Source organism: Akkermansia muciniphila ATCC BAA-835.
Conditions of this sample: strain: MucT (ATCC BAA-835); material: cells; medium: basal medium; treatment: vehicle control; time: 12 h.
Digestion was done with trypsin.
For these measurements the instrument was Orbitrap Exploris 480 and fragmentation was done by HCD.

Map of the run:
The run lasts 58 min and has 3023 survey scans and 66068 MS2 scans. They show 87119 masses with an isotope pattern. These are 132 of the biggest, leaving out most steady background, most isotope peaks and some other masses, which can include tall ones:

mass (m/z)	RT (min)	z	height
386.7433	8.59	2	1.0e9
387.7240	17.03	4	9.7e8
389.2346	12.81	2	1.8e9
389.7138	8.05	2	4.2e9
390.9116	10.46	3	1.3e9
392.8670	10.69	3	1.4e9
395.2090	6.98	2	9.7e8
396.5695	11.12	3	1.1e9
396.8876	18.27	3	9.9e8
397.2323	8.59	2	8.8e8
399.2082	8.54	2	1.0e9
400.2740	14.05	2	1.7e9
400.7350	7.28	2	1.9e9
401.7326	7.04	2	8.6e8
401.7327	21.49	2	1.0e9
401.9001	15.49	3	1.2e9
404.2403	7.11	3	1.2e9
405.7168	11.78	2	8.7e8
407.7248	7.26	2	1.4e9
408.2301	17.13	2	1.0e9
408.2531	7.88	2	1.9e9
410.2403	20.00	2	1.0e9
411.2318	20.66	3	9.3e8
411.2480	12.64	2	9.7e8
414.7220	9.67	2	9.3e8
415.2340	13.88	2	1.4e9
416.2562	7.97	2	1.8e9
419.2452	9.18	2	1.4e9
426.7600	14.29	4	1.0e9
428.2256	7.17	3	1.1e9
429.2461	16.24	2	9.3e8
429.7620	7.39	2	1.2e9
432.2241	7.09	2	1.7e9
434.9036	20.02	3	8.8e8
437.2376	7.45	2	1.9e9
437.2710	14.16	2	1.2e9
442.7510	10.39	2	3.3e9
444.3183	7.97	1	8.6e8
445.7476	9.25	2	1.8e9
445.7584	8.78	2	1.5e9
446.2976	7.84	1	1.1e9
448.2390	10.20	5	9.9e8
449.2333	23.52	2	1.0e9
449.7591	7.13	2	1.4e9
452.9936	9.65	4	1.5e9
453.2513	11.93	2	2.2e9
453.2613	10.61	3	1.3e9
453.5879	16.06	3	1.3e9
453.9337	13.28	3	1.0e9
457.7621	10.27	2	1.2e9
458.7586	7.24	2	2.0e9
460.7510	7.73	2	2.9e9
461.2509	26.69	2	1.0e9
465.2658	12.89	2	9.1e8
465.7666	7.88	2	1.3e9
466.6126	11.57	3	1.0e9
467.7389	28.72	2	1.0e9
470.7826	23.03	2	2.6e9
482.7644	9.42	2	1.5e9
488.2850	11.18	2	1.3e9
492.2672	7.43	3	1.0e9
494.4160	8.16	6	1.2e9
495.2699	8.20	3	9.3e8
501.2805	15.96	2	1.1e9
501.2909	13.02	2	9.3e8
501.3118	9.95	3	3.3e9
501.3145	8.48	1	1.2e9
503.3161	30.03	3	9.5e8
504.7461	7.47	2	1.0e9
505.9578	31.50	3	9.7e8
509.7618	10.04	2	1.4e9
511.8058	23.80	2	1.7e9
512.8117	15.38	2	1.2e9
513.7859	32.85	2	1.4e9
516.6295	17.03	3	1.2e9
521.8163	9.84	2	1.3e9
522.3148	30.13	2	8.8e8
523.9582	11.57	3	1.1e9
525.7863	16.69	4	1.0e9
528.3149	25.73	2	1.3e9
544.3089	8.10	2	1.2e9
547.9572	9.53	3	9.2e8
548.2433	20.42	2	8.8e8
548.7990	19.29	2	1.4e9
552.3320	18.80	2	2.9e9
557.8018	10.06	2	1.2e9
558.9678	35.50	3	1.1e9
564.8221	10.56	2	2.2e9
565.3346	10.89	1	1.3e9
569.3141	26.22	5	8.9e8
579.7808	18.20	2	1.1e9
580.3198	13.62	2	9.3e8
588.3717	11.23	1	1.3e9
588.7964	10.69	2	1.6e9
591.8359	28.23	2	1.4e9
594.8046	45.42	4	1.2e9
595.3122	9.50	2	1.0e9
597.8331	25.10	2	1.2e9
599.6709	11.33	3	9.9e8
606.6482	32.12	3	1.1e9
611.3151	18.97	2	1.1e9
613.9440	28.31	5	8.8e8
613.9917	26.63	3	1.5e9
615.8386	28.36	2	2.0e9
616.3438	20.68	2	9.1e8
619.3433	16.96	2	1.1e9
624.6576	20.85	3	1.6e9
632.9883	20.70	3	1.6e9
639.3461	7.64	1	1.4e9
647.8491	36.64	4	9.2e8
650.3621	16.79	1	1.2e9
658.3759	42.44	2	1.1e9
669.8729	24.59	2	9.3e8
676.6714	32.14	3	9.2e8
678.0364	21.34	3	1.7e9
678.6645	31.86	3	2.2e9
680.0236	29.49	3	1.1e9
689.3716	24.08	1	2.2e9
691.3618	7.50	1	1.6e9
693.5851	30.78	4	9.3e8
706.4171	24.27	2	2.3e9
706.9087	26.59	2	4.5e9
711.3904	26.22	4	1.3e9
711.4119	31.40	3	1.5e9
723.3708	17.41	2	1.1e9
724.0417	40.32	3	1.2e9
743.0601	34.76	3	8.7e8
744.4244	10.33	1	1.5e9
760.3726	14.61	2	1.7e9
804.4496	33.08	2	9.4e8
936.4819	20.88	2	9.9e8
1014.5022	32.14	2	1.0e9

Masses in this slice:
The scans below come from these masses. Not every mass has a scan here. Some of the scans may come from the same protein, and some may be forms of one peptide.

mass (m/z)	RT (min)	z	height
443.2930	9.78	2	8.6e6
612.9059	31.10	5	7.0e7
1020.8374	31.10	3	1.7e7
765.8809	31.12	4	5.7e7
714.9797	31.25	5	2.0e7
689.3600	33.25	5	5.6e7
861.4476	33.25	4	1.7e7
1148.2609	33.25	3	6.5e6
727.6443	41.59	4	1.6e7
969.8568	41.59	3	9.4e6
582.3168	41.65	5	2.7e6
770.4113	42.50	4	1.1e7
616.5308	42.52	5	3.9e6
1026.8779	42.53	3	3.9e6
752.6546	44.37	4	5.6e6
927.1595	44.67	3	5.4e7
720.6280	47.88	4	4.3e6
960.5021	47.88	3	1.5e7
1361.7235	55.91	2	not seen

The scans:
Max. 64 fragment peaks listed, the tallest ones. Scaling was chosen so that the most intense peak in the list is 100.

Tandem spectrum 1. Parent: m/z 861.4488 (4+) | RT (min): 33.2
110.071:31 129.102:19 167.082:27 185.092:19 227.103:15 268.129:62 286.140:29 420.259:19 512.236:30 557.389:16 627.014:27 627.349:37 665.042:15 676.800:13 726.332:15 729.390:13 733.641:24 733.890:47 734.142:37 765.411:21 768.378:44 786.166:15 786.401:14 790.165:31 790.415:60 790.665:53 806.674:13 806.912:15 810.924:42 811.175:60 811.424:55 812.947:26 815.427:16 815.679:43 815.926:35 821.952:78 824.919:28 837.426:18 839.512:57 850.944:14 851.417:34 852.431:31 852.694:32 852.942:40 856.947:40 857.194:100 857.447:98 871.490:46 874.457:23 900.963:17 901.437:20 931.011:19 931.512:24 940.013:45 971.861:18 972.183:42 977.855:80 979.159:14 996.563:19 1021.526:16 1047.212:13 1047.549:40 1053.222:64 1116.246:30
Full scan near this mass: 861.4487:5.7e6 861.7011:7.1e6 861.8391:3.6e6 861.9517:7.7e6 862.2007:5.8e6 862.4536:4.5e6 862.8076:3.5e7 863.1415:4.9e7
Match: PSTPEPHEQWYVLHVLSGQENSVRDRIIR (fairly high)
Source protein: Transcription termination/antitermination protein NusG (nusG, B2UQY7)
Fragment assignments: 110.071 = immonium H, 167.082 = b2-H2O, 185.092 = b2, 227.103 = int. PE, 268.129 = b3-H2O, 286.140 = b3, 512.236 = b5, 557.389 = y4, 627.014 = y16³⁺, 627.349 = y16³⁺+i, 676.800 = b11²⁺, 726.332 = b12²⁺, 765.411 = y13²⁺, 790.165 = y26⁴⁺, 790.415 = y26⁴⁺+i, 790.665 = y26⁴⁺+2i, 812.947 = y14-H2O²⁺, 815.427 = y27⁴⁺, 815.679 = y27⁴⁺+i, 815.926 = y27⁴⁺+2i, 821.952 = y14²⁺, 856.947 = precursor-H2O⁴⁺, 857.194 = precursor-NH3⁴⁺, 857.447 = precursor-NH3⁴⁺+i, 871.490 = y15²⁺, 931.011 = y16-H2O²⁺, 931.512 = y16-NH3²⁺, 940.013 = y16²⁺, 977.855 = y24³⁺, 996.563 = y17²⁺, 1053.222 = y26³⁺

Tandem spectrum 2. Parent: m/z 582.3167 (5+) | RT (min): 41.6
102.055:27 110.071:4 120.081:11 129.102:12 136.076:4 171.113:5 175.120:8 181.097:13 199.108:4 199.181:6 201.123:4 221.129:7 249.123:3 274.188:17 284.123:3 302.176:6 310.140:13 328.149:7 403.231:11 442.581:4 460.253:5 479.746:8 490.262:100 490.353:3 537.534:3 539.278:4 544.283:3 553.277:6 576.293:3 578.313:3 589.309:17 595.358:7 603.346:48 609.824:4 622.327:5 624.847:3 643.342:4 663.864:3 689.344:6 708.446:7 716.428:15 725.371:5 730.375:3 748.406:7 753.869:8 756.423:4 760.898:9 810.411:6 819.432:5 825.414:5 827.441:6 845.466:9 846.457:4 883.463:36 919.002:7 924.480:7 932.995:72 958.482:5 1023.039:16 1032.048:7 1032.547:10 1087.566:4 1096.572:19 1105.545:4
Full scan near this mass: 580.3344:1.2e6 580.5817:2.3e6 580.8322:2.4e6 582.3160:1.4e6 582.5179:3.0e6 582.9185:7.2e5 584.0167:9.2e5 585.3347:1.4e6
Match: KAKDAELSDFIYRVEVPTELISEVR (high)
Source protein: Transcription termination/antitermination protein NusG (nusG, B2UQY7)
Fragment assignments: 102.055 = immonium E, 120.081 = immonium F, 136.076 = immonium Y, 171.113 = int. PT-CO, 175.120 = y1, 181.097 = int. PT-H2O, 199.108 = int. PT, 201.123 = int. LS, 274.188 = y2, 302.176 = y5²⁺, 310.140 = int. PTE-H2O, 328.149 = int. PTE, 403.231 = y3, 479.746 = b9²⁺, 490.262 = y4, 544.283 = b10-H2O²⁺, 553.277 = b10²⁺, 589.309 = b15³⁺, 603.346 = y5, 609.824 = b11²⁺, 622.327 = b16³⁺, 643.342 = b6, 716.428 = y6, 756.423 = b7, 760.898 = b13-NH3²⁺, 810.411 = b14-NH3²⁺, 845.466 = y7, 883.463 = b15²⁺, 924.480 = b16-NH3²⁺, 932.995 = b16²⁺, 958.482 = b9, 1023.039 = b18-H2O²⁺, 1032.048 = b18²⁺, 1032.547 = b18²⁺+i, 1087.566 = b19-H2O²⁺, 1096.572 = b19²⁺, 1105.545 = b10

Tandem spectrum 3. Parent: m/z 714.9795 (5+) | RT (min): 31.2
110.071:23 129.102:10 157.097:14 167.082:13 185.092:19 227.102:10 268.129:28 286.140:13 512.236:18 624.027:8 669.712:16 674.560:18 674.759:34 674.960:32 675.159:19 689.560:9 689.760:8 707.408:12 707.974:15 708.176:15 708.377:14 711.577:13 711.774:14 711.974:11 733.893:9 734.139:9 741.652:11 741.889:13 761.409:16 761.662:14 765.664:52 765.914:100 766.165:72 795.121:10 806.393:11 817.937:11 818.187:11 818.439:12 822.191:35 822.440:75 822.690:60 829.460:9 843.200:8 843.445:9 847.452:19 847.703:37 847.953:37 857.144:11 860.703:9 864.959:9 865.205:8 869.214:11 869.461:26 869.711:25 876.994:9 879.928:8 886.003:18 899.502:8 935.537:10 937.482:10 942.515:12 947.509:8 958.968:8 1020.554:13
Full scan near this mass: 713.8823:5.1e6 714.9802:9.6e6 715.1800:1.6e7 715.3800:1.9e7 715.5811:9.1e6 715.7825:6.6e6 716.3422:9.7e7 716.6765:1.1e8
Against scan 1, this peptide measures about 128.10 Da heavier. Recurring here: that scan's b2, b3 and b5. Shifted by that mass, divided by the ion's charge: scan 1's y13²⁺ to 829.460 (y14²⁺ here), y14²⁺ to 886.003 (y15²⁺ here), y15²⁺ to 935.537 (y16²⁺ here), y16³⁺ to 669.712 (y17³⁺ here), y24³⁺ to 1020.554 (y25³⁺ here).
Match: PSTPEPHEQWYVLHVLSGQENSVRDRIIRK (fairly high)
Source protein: Transcription termination/antitermination protein NusG (nusG, B2UQY7)
Fragment assignments: 110.071 = immonium H, 129.102 = y1-H2O, 157.097 = a2, 167.082 = b2-H2O, 185.092 = b2, 268.129 = b3-H2O, 286.140 = b3, 512.236 = b5, 624.027 = y16³⁺, 669.712 = y17³⁺, 707.408 = y18³⁺, 711.577 = precursor-NH3⁵⁺, 711.774 = precursor-NH3⁵⁺+i, 711.974 = precursor-NH3⁵⁺+2i, 829.460 = y14²⁺, 876.994 = y15-H2O²⁺, 886.003 = y15²⁺, 899.502 = y22³⁺, 935.537 = y16²⁺, 942.515 = y23³⁺, 1020.554 = y25³⁺

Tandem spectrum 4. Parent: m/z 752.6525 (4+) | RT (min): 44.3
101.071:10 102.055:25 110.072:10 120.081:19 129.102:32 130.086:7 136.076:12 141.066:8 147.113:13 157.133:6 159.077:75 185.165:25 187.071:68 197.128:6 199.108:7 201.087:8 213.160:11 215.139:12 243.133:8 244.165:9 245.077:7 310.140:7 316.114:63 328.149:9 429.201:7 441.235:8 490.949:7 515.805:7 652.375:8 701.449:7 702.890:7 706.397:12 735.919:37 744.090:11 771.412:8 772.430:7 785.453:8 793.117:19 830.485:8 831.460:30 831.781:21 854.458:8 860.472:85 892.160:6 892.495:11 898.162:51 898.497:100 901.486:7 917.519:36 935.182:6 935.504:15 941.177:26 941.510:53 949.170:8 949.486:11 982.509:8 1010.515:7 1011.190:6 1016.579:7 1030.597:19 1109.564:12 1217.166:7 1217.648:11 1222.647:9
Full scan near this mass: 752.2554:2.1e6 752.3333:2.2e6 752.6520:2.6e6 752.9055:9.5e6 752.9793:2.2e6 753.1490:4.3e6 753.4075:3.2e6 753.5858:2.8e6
Match: DAELSDFIYRVEVPTELISEVRNGKK (high)
Source protein: Transcription termination/antitermination protein NusG (nusG, B2UQY7)
Fragment assignments: 102.055 = immonium E, 120.081 = immonium F, 129.102 = y1-H2O, 130.086 = y1-NH3, 136.076 = immonium Y, 147.113 = y1, 159.077 = a2, 187.071 = b2, 197.128 = int. VP, 199.108 = int. PT, 201.087 = int. AE, 215.139 = int. EL-CO, 243.133 = int. EL, 310.140 = int. PTE-H2O, 316.114 = b3, 328.149 = int. PTE, 429.201 = b4, 441.235 = int. PTEL, 490.949 = y13³⁺, 515.805 = y9²⁺, 701.449 = y6, 706.397 = y18³⁺, 735.919 = y13²⁺, 744.090 = y19³⁺, 785.453 = y14²⁺, 793.117 = y20³⁺, 830.485 = y7, 831.460 = y21³⁺, 860.472 = y22³⁺, 898.162 = y23³⁺, 898.497 = y23³⁺+i, 917.519 = y8, 941.177 = y24³⁺, 941.510 = y24³⁺+i, 1030.597 = y9

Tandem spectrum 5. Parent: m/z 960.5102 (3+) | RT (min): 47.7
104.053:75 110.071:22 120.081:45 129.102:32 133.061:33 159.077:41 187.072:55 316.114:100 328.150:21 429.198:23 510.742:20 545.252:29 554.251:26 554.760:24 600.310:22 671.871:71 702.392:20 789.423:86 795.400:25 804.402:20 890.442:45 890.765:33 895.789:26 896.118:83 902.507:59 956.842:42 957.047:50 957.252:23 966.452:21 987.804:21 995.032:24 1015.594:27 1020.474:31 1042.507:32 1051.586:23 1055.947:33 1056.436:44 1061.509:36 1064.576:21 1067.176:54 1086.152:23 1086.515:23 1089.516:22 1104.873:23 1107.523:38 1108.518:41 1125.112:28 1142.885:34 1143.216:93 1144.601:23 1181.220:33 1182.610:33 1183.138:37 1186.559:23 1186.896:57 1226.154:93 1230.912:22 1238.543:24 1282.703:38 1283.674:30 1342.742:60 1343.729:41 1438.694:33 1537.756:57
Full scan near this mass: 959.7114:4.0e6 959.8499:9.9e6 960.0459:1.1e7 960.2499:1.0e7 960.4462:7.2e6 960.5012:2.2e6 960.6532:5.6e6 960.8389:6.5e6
Relative to scan 4, the neutral mass is about 128.07 Da lighter. Recurring here: scan 4's b2, b3 and b4. Moved by the same mass, divided by the ion's charge: that scan's y9 to 902.507 (y8 here), y13²⁺ to 671.871 (y12²⁺ here).
Match: DAELSDFIYRVEVPTELISEVRNGK (fairly high)
Source protein: Transcription termination/antitermination protein NusG (nusG, B2UQY7)
Fragment assignments: 120.081 = immonium F, 129.102 = y1-H2O, 159.077 = a2, 187.072 = b2, 316.114 = b3, 328.150 = int. PTE, 429.198 = b4, 671.871 = y12²⁺, 702.392 = y6, 789.423 = y7, 902.507 = y8, 995.032 = y17²⁺, 1015.594 = y9, 1051.586 = y18²⁺, 1125.112 = y19²⁺, 1226.154 = y21²⁺, 1282.703 = y22²⁺, 1342.742 = y12, 1438.694 = b12, 1537.756 = b13

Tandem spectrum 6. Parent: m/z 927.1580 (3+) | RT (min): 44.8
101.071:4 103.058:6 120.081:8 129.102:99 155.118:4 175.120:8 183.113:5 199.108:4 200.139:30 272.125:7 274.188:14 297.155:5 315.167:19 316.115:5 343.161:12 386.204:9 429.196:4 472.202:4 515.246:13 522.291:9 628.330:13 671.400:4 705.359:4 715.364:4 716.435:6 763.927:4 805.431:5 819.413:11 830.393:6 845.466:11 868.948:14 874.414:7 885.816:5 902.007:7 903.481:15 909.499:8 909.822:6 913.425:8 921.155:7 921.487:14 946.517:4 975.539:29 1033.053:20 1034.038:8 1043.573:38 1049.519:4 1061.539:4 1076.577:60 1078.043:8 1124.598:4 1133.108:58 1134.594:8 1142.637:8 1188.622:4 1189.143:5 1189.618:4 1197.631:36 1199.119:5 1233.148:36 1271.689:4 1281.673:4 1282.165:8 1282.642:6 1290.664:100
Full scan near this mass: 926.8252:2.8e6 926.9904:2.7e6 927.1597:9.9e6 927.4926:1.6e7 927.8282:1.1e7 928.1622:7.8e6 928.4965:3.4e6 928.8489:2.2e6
Against scan 2, the neutral mass is about 128.09 Da lighter. Shared peaks include scan 2's y1, y2, y6 and y7. Moved by the same mass, divided by the ion's charge: scan 2's b6 to 515.246 (b5 here), b7 to 628.330 (b6 here), b9 to 830.393 (b8 here), b15²⁺ to 819.413 (b14²⁺ here), b16²⁺ to 868.948 (b15²⁺ here).
Match: AKDAELSDFIYRVEVPTELISEVR (high)
Source protein: Transcription termination/antitermination protein NusG (nusG, B2UQY7)
Fragment assignments: 120.081 = immonium F, 175.120 = y1, 183.113 = b2-NH3, 199.108 = int. PT, 200.139 = b2, 274.188 = y2, 297.155 = b3-H2O, 315.167 = b3, 316.115 = int. DAE, 386.204 = b4, 429.196 = int. DAEL, 515.246 = b5, 522.291 = y9²⁺, 628.330 = b6, 705.359 = b12²⁺, 715.364 = b7, 716.435 = y6, 763.927 = y13²⁺, 819.413 = b14²⁺, 830.393 = b8, 845.466 = y7, 868.948 = b15²⁺, 902.007 = y15²⁺, 903.481 = y23³⁺, 921.155 = precursor-H2O³⁺, 921.487 = precursor-NH3³⁺, 946.517 = y8, 975.539 = y16²⁺, 1033.053 = y17²⁺, 1043.573 = y9, 1076.577 = y18²⁺, 1124.598 = y19-NH3²⁺, 1133.108 = y19²⁺, 1142.637 = y10, 1188.622 = y20-H2O²⁺, 1197.631 = y20²⁺, 1233.148 = y21²⁺, 1271.689 = y11, 1290.664 = y22²⁺

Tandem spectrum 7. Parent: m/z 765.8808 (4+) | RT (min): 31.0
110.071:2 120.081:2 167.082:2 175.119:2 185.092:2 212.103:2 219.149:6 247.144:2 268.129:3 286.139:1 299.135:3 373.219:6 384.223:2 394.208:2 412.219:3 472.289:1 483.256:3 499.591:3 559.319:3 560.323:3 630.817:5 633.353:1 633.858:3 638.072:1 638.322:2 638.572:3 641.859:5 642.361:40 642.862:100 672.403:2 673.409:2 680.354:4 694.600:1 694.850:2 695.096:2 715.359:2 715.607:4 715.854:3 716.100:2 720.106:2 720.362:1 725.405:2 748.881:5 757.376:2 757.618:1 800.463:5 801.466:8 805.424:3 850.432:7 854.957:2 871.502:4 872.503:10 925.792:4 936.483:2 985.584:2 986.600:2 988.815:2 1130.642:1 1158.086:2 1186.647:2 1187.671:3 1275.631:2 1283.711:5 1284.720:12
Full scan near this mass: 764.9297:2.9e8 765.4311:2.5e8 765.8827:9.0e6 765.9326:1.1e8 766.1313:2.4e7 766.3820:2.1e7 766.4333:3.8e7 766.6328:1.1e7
Against scan 1, the neutral mass is about 382.27 Da lighter. Recurring here: that scan's b2 and b3. Moved by the same mass, divided by the ion's charge: scan 1's y4 to 175.119 (y1 here), y14²⁺ to 630.817 (y11²⁺ here), y15²⁺ to 680.354 (y12²⁺ here), y16²⁺ to 748.881 (y13²⁺ here), y16³⁺ to 499.591 (y13³⁺ here).
Match: PSTPEPHEQWYVLHVLSGQENSVRDR (fairly high)
Source protein: Transcription termination/antitermination protein NusG (nusG, B2UQY7)
Fragment assignments: 110.071 = immonium H, 167.082 = b2-H2O, 175.119 = y1, 185.092 = b2, 268.129 = b3-H2O, 286.139 = b3, 499.591 = y13³⁺, 630.817 = y11²⁺, 680.354 = y12²⁺, 694.600 = y23⁴⁺, 694.850 = y23⁴⁺+i, 695.096 = y23⁴⁺+2i, 748.881 = y13²⁺, 805.424 = y14²⁺, 850.432 = y21³⁺, 854.957 = y15²⁺, 925.792 = y23³⁺, 936.483 = y16²⁺, 1158.086 = y19²⁺
Another precursor seems to contribute: FVPGGSIAGAISVPTR/2 at m/z 764.93, with 247.144 = b2, 373.219 = y3, 472.289 = y4, 559.319 = y5, 672.403 = y6, 800.463 = y8, 871.502 = y9

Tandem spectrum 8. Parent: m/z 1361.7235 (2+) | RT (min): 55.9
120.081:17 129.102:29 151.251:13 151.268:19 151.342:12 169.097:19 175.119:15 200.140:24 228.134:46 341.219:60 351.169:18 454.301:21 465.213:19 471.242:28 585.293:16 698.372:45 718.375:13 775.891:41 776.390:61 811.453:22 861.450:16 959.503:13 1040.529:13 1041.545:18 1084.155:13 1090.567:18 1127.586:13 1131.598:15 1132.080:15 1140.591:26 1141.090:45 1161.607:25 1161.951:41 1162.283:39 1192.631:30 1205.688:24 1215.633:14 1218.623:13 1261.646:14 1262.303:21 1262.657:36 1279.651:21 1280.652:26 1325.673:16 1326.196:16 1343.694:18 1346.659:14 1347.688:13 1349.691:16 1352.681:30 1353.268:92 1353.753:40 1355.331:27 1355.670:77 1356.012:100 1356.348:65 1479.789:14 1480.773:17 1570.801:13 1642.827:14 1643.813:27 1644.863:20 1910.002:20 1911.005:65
Match: NIIIEDLPGIYSLSPYTLEEVVSR with an M+2 precursor (fairly high)
Source protein: Ferrous iron transport protein B (Amuc_1088, B2UR29)
Fragment assignments: 175.119 = y1, 200.140 = a2, 228.134 = b2, 341.219 = b3, 454.301 = b4, 471.242 = int. IIED, 698.372 = b6, 718.375 = y6, 811.453 = b7, 1192.631 = y10, 1261.646 = y11-H2O, 1262.657 = y11-H2O+i, 1279.651 = y11, 1280.652 = y11+i, 1479.789 = y13, 1642.827 = y14, 1910.002 = y17, 1911.005 = y17+i

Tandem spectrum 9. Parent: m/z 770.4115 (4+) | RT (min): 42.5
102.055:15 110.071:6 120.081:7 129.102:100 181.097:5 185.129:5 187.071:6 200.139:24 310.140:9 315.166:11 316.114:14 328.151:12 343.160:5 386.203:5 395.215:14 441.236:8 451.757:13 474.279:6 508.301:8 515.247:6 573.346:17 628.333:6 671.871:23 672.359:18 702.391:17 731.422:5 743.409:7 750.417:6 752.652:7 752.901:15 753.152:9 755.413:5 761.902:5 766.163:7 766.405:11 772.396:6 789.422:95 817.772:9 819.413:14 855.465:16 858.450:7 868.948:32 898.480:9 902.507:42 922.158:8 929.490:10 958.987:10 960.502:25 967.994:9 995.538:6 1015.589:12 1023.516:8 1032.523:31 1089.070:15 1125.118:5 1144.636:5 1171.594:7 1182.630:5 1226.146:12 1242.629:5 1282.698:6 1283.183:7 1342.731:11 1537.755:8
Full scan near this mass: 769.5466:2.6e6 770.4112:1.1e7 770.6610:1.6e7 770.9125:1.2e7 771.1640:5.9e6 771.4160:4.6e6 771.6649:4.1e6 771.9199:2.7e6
Against scan 5, this peptide measures about 199.11 Da heavier. The peaks in common include scan 5's y7, y8, y9, y12, y12²⁺, y19²⁺, y21²⁺ and y22²⁺.
Match: AKDAELSDFIYRVEVPTELISEVRNGK (high)
Source protein: Transcription termination/antitermination protein NusG (nusG, B2UQY7)
Fragment assignments: 102.055 = immonium E, 120.081 = immonium F, 129.102 = y1-H2O, 187.071 = int. DA, 200.139 = b2, 310.140 = int. PTE-H2O, 315.166 = b3, 316.114 = int. DAE, 328.151 = int. PTE, 386.203 = b4, 395.215 = y7²⁺, 441.236 = int. PTEL, 451.757 = y8²⁺, 474.279 = y4, 508.301 = y9²⁺, 515.247 = b5, 573.346 = y5, 628.333 = b6, 671.871 = y12²⁺, 702.391 = y6, 750.417 = y19³⁺, 752.652 = y26⁴⁺, 752.901 = y26⁴⁺+i, 753.152 = y26⁴⁺+2i, 766.163 = precursor-NH3⁴⁺, 772.396 = y7-NH3, 789.422 = y7, 817.772 = y21³⁺, 819.413 = b14²⁺, 855.465 = y22³⁺, 868.948 = b15²⁺, 898.480 = y23³⁺, 902.507 = y8, 922.158 = y24³⁺, 958.987 = b17-H2O²⁺, 960.502 = y25³⁺, 967.994 = b17²⁺, 1015.589 = y9, 1023.516 = b18-H2O²⁺, 1032.523 = b18²⁺, 1089.070 = b19²⁺, 1125.118 = y19²⁺, 1144.636 = y10, 1182.630 = y20²⁺, 1226.146 = y21²⁺, 1282.698 = y22²⁺, 1342.731 = y12

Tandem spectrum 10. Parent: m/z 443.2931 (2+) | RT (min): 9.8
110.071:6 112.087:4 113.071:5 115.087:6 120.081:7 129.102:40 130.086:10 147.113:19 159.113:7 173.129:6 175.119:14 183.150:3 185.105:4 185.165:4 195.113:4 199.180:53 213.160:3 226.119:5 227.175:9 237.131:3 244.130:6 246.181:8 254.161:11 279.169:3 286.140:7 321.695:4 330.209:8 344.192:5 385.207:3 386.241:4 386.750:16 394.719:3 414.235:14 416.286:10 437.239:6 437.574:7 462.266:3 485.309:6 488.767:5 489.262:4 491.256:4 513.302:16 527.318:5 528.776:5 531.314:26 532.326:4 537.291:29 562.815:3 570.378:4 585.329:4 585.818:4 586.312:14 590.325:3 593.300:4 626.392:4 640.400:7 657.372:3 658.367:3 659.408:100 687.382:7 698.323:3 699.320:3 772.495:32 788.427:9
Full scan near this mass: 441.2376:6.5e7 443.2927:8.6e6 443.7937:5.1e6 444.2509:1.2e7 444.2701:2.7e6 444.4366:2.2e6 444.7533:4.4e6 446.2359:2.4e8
Match: IIKDAVVK (high)
Source protein: Ferrous iron transport protein B (Amuc_1088, B2UR29)
Fragment assignments: 129.102 = y1-H2O, 130.086 = y1-NH3, 147.113 = y1, 199.180 = a2, 227.175 = b2, 244.130 = int. KD, 246.181 = y2, 286.140 = int. DAV, 321.695 = y6-NH3²⁺, 330.209 = y6²⁺, 385.207 = int. DAVV, 386.750 = y7²⁺, 414.235 = int. KDAV, 416.286 = y4, 513.302 = y5-H2O, 531.314 = y5, 640.400 = b6, 659.408 = y6, 772.495 = y7

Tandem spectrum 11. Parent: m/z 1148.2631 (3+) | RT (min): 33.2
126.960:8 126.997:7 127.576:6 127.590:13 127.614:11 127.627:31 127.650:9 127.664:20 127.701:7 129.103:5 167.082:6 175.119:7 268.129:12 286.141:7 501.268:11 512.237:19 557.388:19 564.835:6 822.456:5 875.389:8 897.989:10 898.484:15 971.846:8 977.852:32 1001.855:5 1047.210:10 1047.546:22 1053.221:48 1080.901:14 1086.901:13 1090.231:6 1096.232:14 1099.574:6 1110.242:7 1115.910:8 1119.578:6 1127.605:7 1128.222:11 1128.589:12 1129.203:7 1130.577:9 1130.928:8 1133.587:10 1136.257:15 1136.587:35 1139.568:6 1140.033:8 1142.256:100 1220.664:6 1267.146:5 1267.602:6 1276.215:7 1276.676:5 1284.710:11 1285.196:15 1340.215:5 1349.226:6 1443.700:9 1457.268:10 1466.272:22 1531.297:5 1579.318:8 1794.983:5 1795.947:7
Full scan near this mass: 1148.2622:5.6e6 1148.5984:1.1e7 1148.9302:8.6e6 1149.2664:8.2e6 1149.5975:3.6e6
The same neutral mass as scan 1, at another charge and at about the same time. Recurring here: that scan's b3, b5, y4 and y26³⁺.
Match: PSTPEPHEQWYVLHVLSGQENSVRDRIIR (fairly high)
Source protein: Transcription termination/antitermination protein NusG (nusG, B2UQY7)
Fragment assignments: 167.082 = b2-H2O, 175.119 = y1, 268.129 = b3-H2O, 286.141 = b3, 512.237 = b5, 557.388 = y4, 564.835 = y9²⁺, 875.389 = b8, 1053.221 = y26³⁺, 1086.901 = y27³⁺, 1115.910 = y28³⁺, 1142.256 = precursor-H2O³⁺, 1220.664 = y20²⁺, 1340.215 = y22-H2O²⁺, 1349.226 = y22²⁺, 1443.700 = b25²⁺, 1457.268 = y24-H2O²⁺, 1466.272 = y24²⁺, 1579.318 = y26²⁺

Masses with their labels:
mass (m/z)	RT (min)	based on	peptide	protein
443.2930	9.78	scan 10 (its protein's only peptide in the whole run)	IIKDAVVK	Ferrous iron transport protein B (B2UR29) (rests on one peptide)
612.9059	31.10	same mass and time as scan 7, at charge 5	PSTPEPHEQWYVLHVLSGQENSVRDR	nusG
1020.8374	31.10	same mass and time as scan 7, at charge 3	PSTPEPHEQWYVLHVLSGQENSVRDR	nusG
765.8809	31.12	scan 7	PSTPEPHEQWYVLHVLSGQENSVRDR	nusG
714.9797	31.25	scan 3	PSTPEPHEQWYVLHVLSGQENSVRDRIIRK	nusG
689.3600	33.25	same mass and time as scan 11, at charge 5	PSTPEPHEQWYVLHVLSGQENSVRDRIIR	nusG
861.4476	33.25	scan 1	PSTPEPHEQWYVLHVLSGQENSVRDRIIR	nusG
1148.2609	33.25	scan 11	PSTPEPHEQWYVLHVLSGQENSVRDRIIR	nusG
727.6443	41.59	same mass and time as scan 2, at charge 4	KAKDAELSDFIYRVEVPTELISEVR	nusG
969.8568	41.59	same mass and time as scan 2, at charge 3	KAKDAELSDFIYRVEVPTELISEVR	nusG
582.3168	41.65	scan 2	KAKDAELSDFIYRVEVPTELISEVR	nusG
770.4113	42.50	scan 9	AKDAELSDFIYRVEVPTELISEVRNGK	nusG
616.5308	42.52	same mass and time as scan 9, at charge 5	AKDAELSDFIYRVEVPTELISEVRNGK	nusG
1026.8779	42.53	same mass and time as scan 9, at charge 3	AKDAELSDFIYRVEVPTELISEVRNGK	nusG
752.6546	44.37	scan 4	DAELSDFIYRVEVPTELISEVRNGKK	nusG
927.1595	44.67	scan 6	AKDAELSDFIYRVEVPTELISEVR	nusG
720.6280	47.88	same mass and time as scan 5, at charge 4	DAELSDFIYRVEVPTELISEVRNGK	nusG
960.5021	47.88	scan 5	DAELSDFIYRVEVPTELISEVRNGK	nusG
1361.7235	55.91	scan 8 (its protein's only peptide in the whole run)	NIIIEDLPGIYSLSPYTLEEVVSR with an M+2 precursor	Ferrous iron transport protein B (B2UR29) (rests on one peptide)

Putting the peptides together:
- Scans 1, 2, 3, 4, 5, 6, 7, 9 and 11: 8 peptides of Transcription termination/antitermination protein NusG (nusG, B2UQY7). These scans cover residues 2-59 of its 189 residues.
- Scans 8 and 10: 2 peptides of Ferrous iron transport protein B (Amuc_1088, B2UR29). These scans cover residues 50-73 and 257-264 of its 753 residues.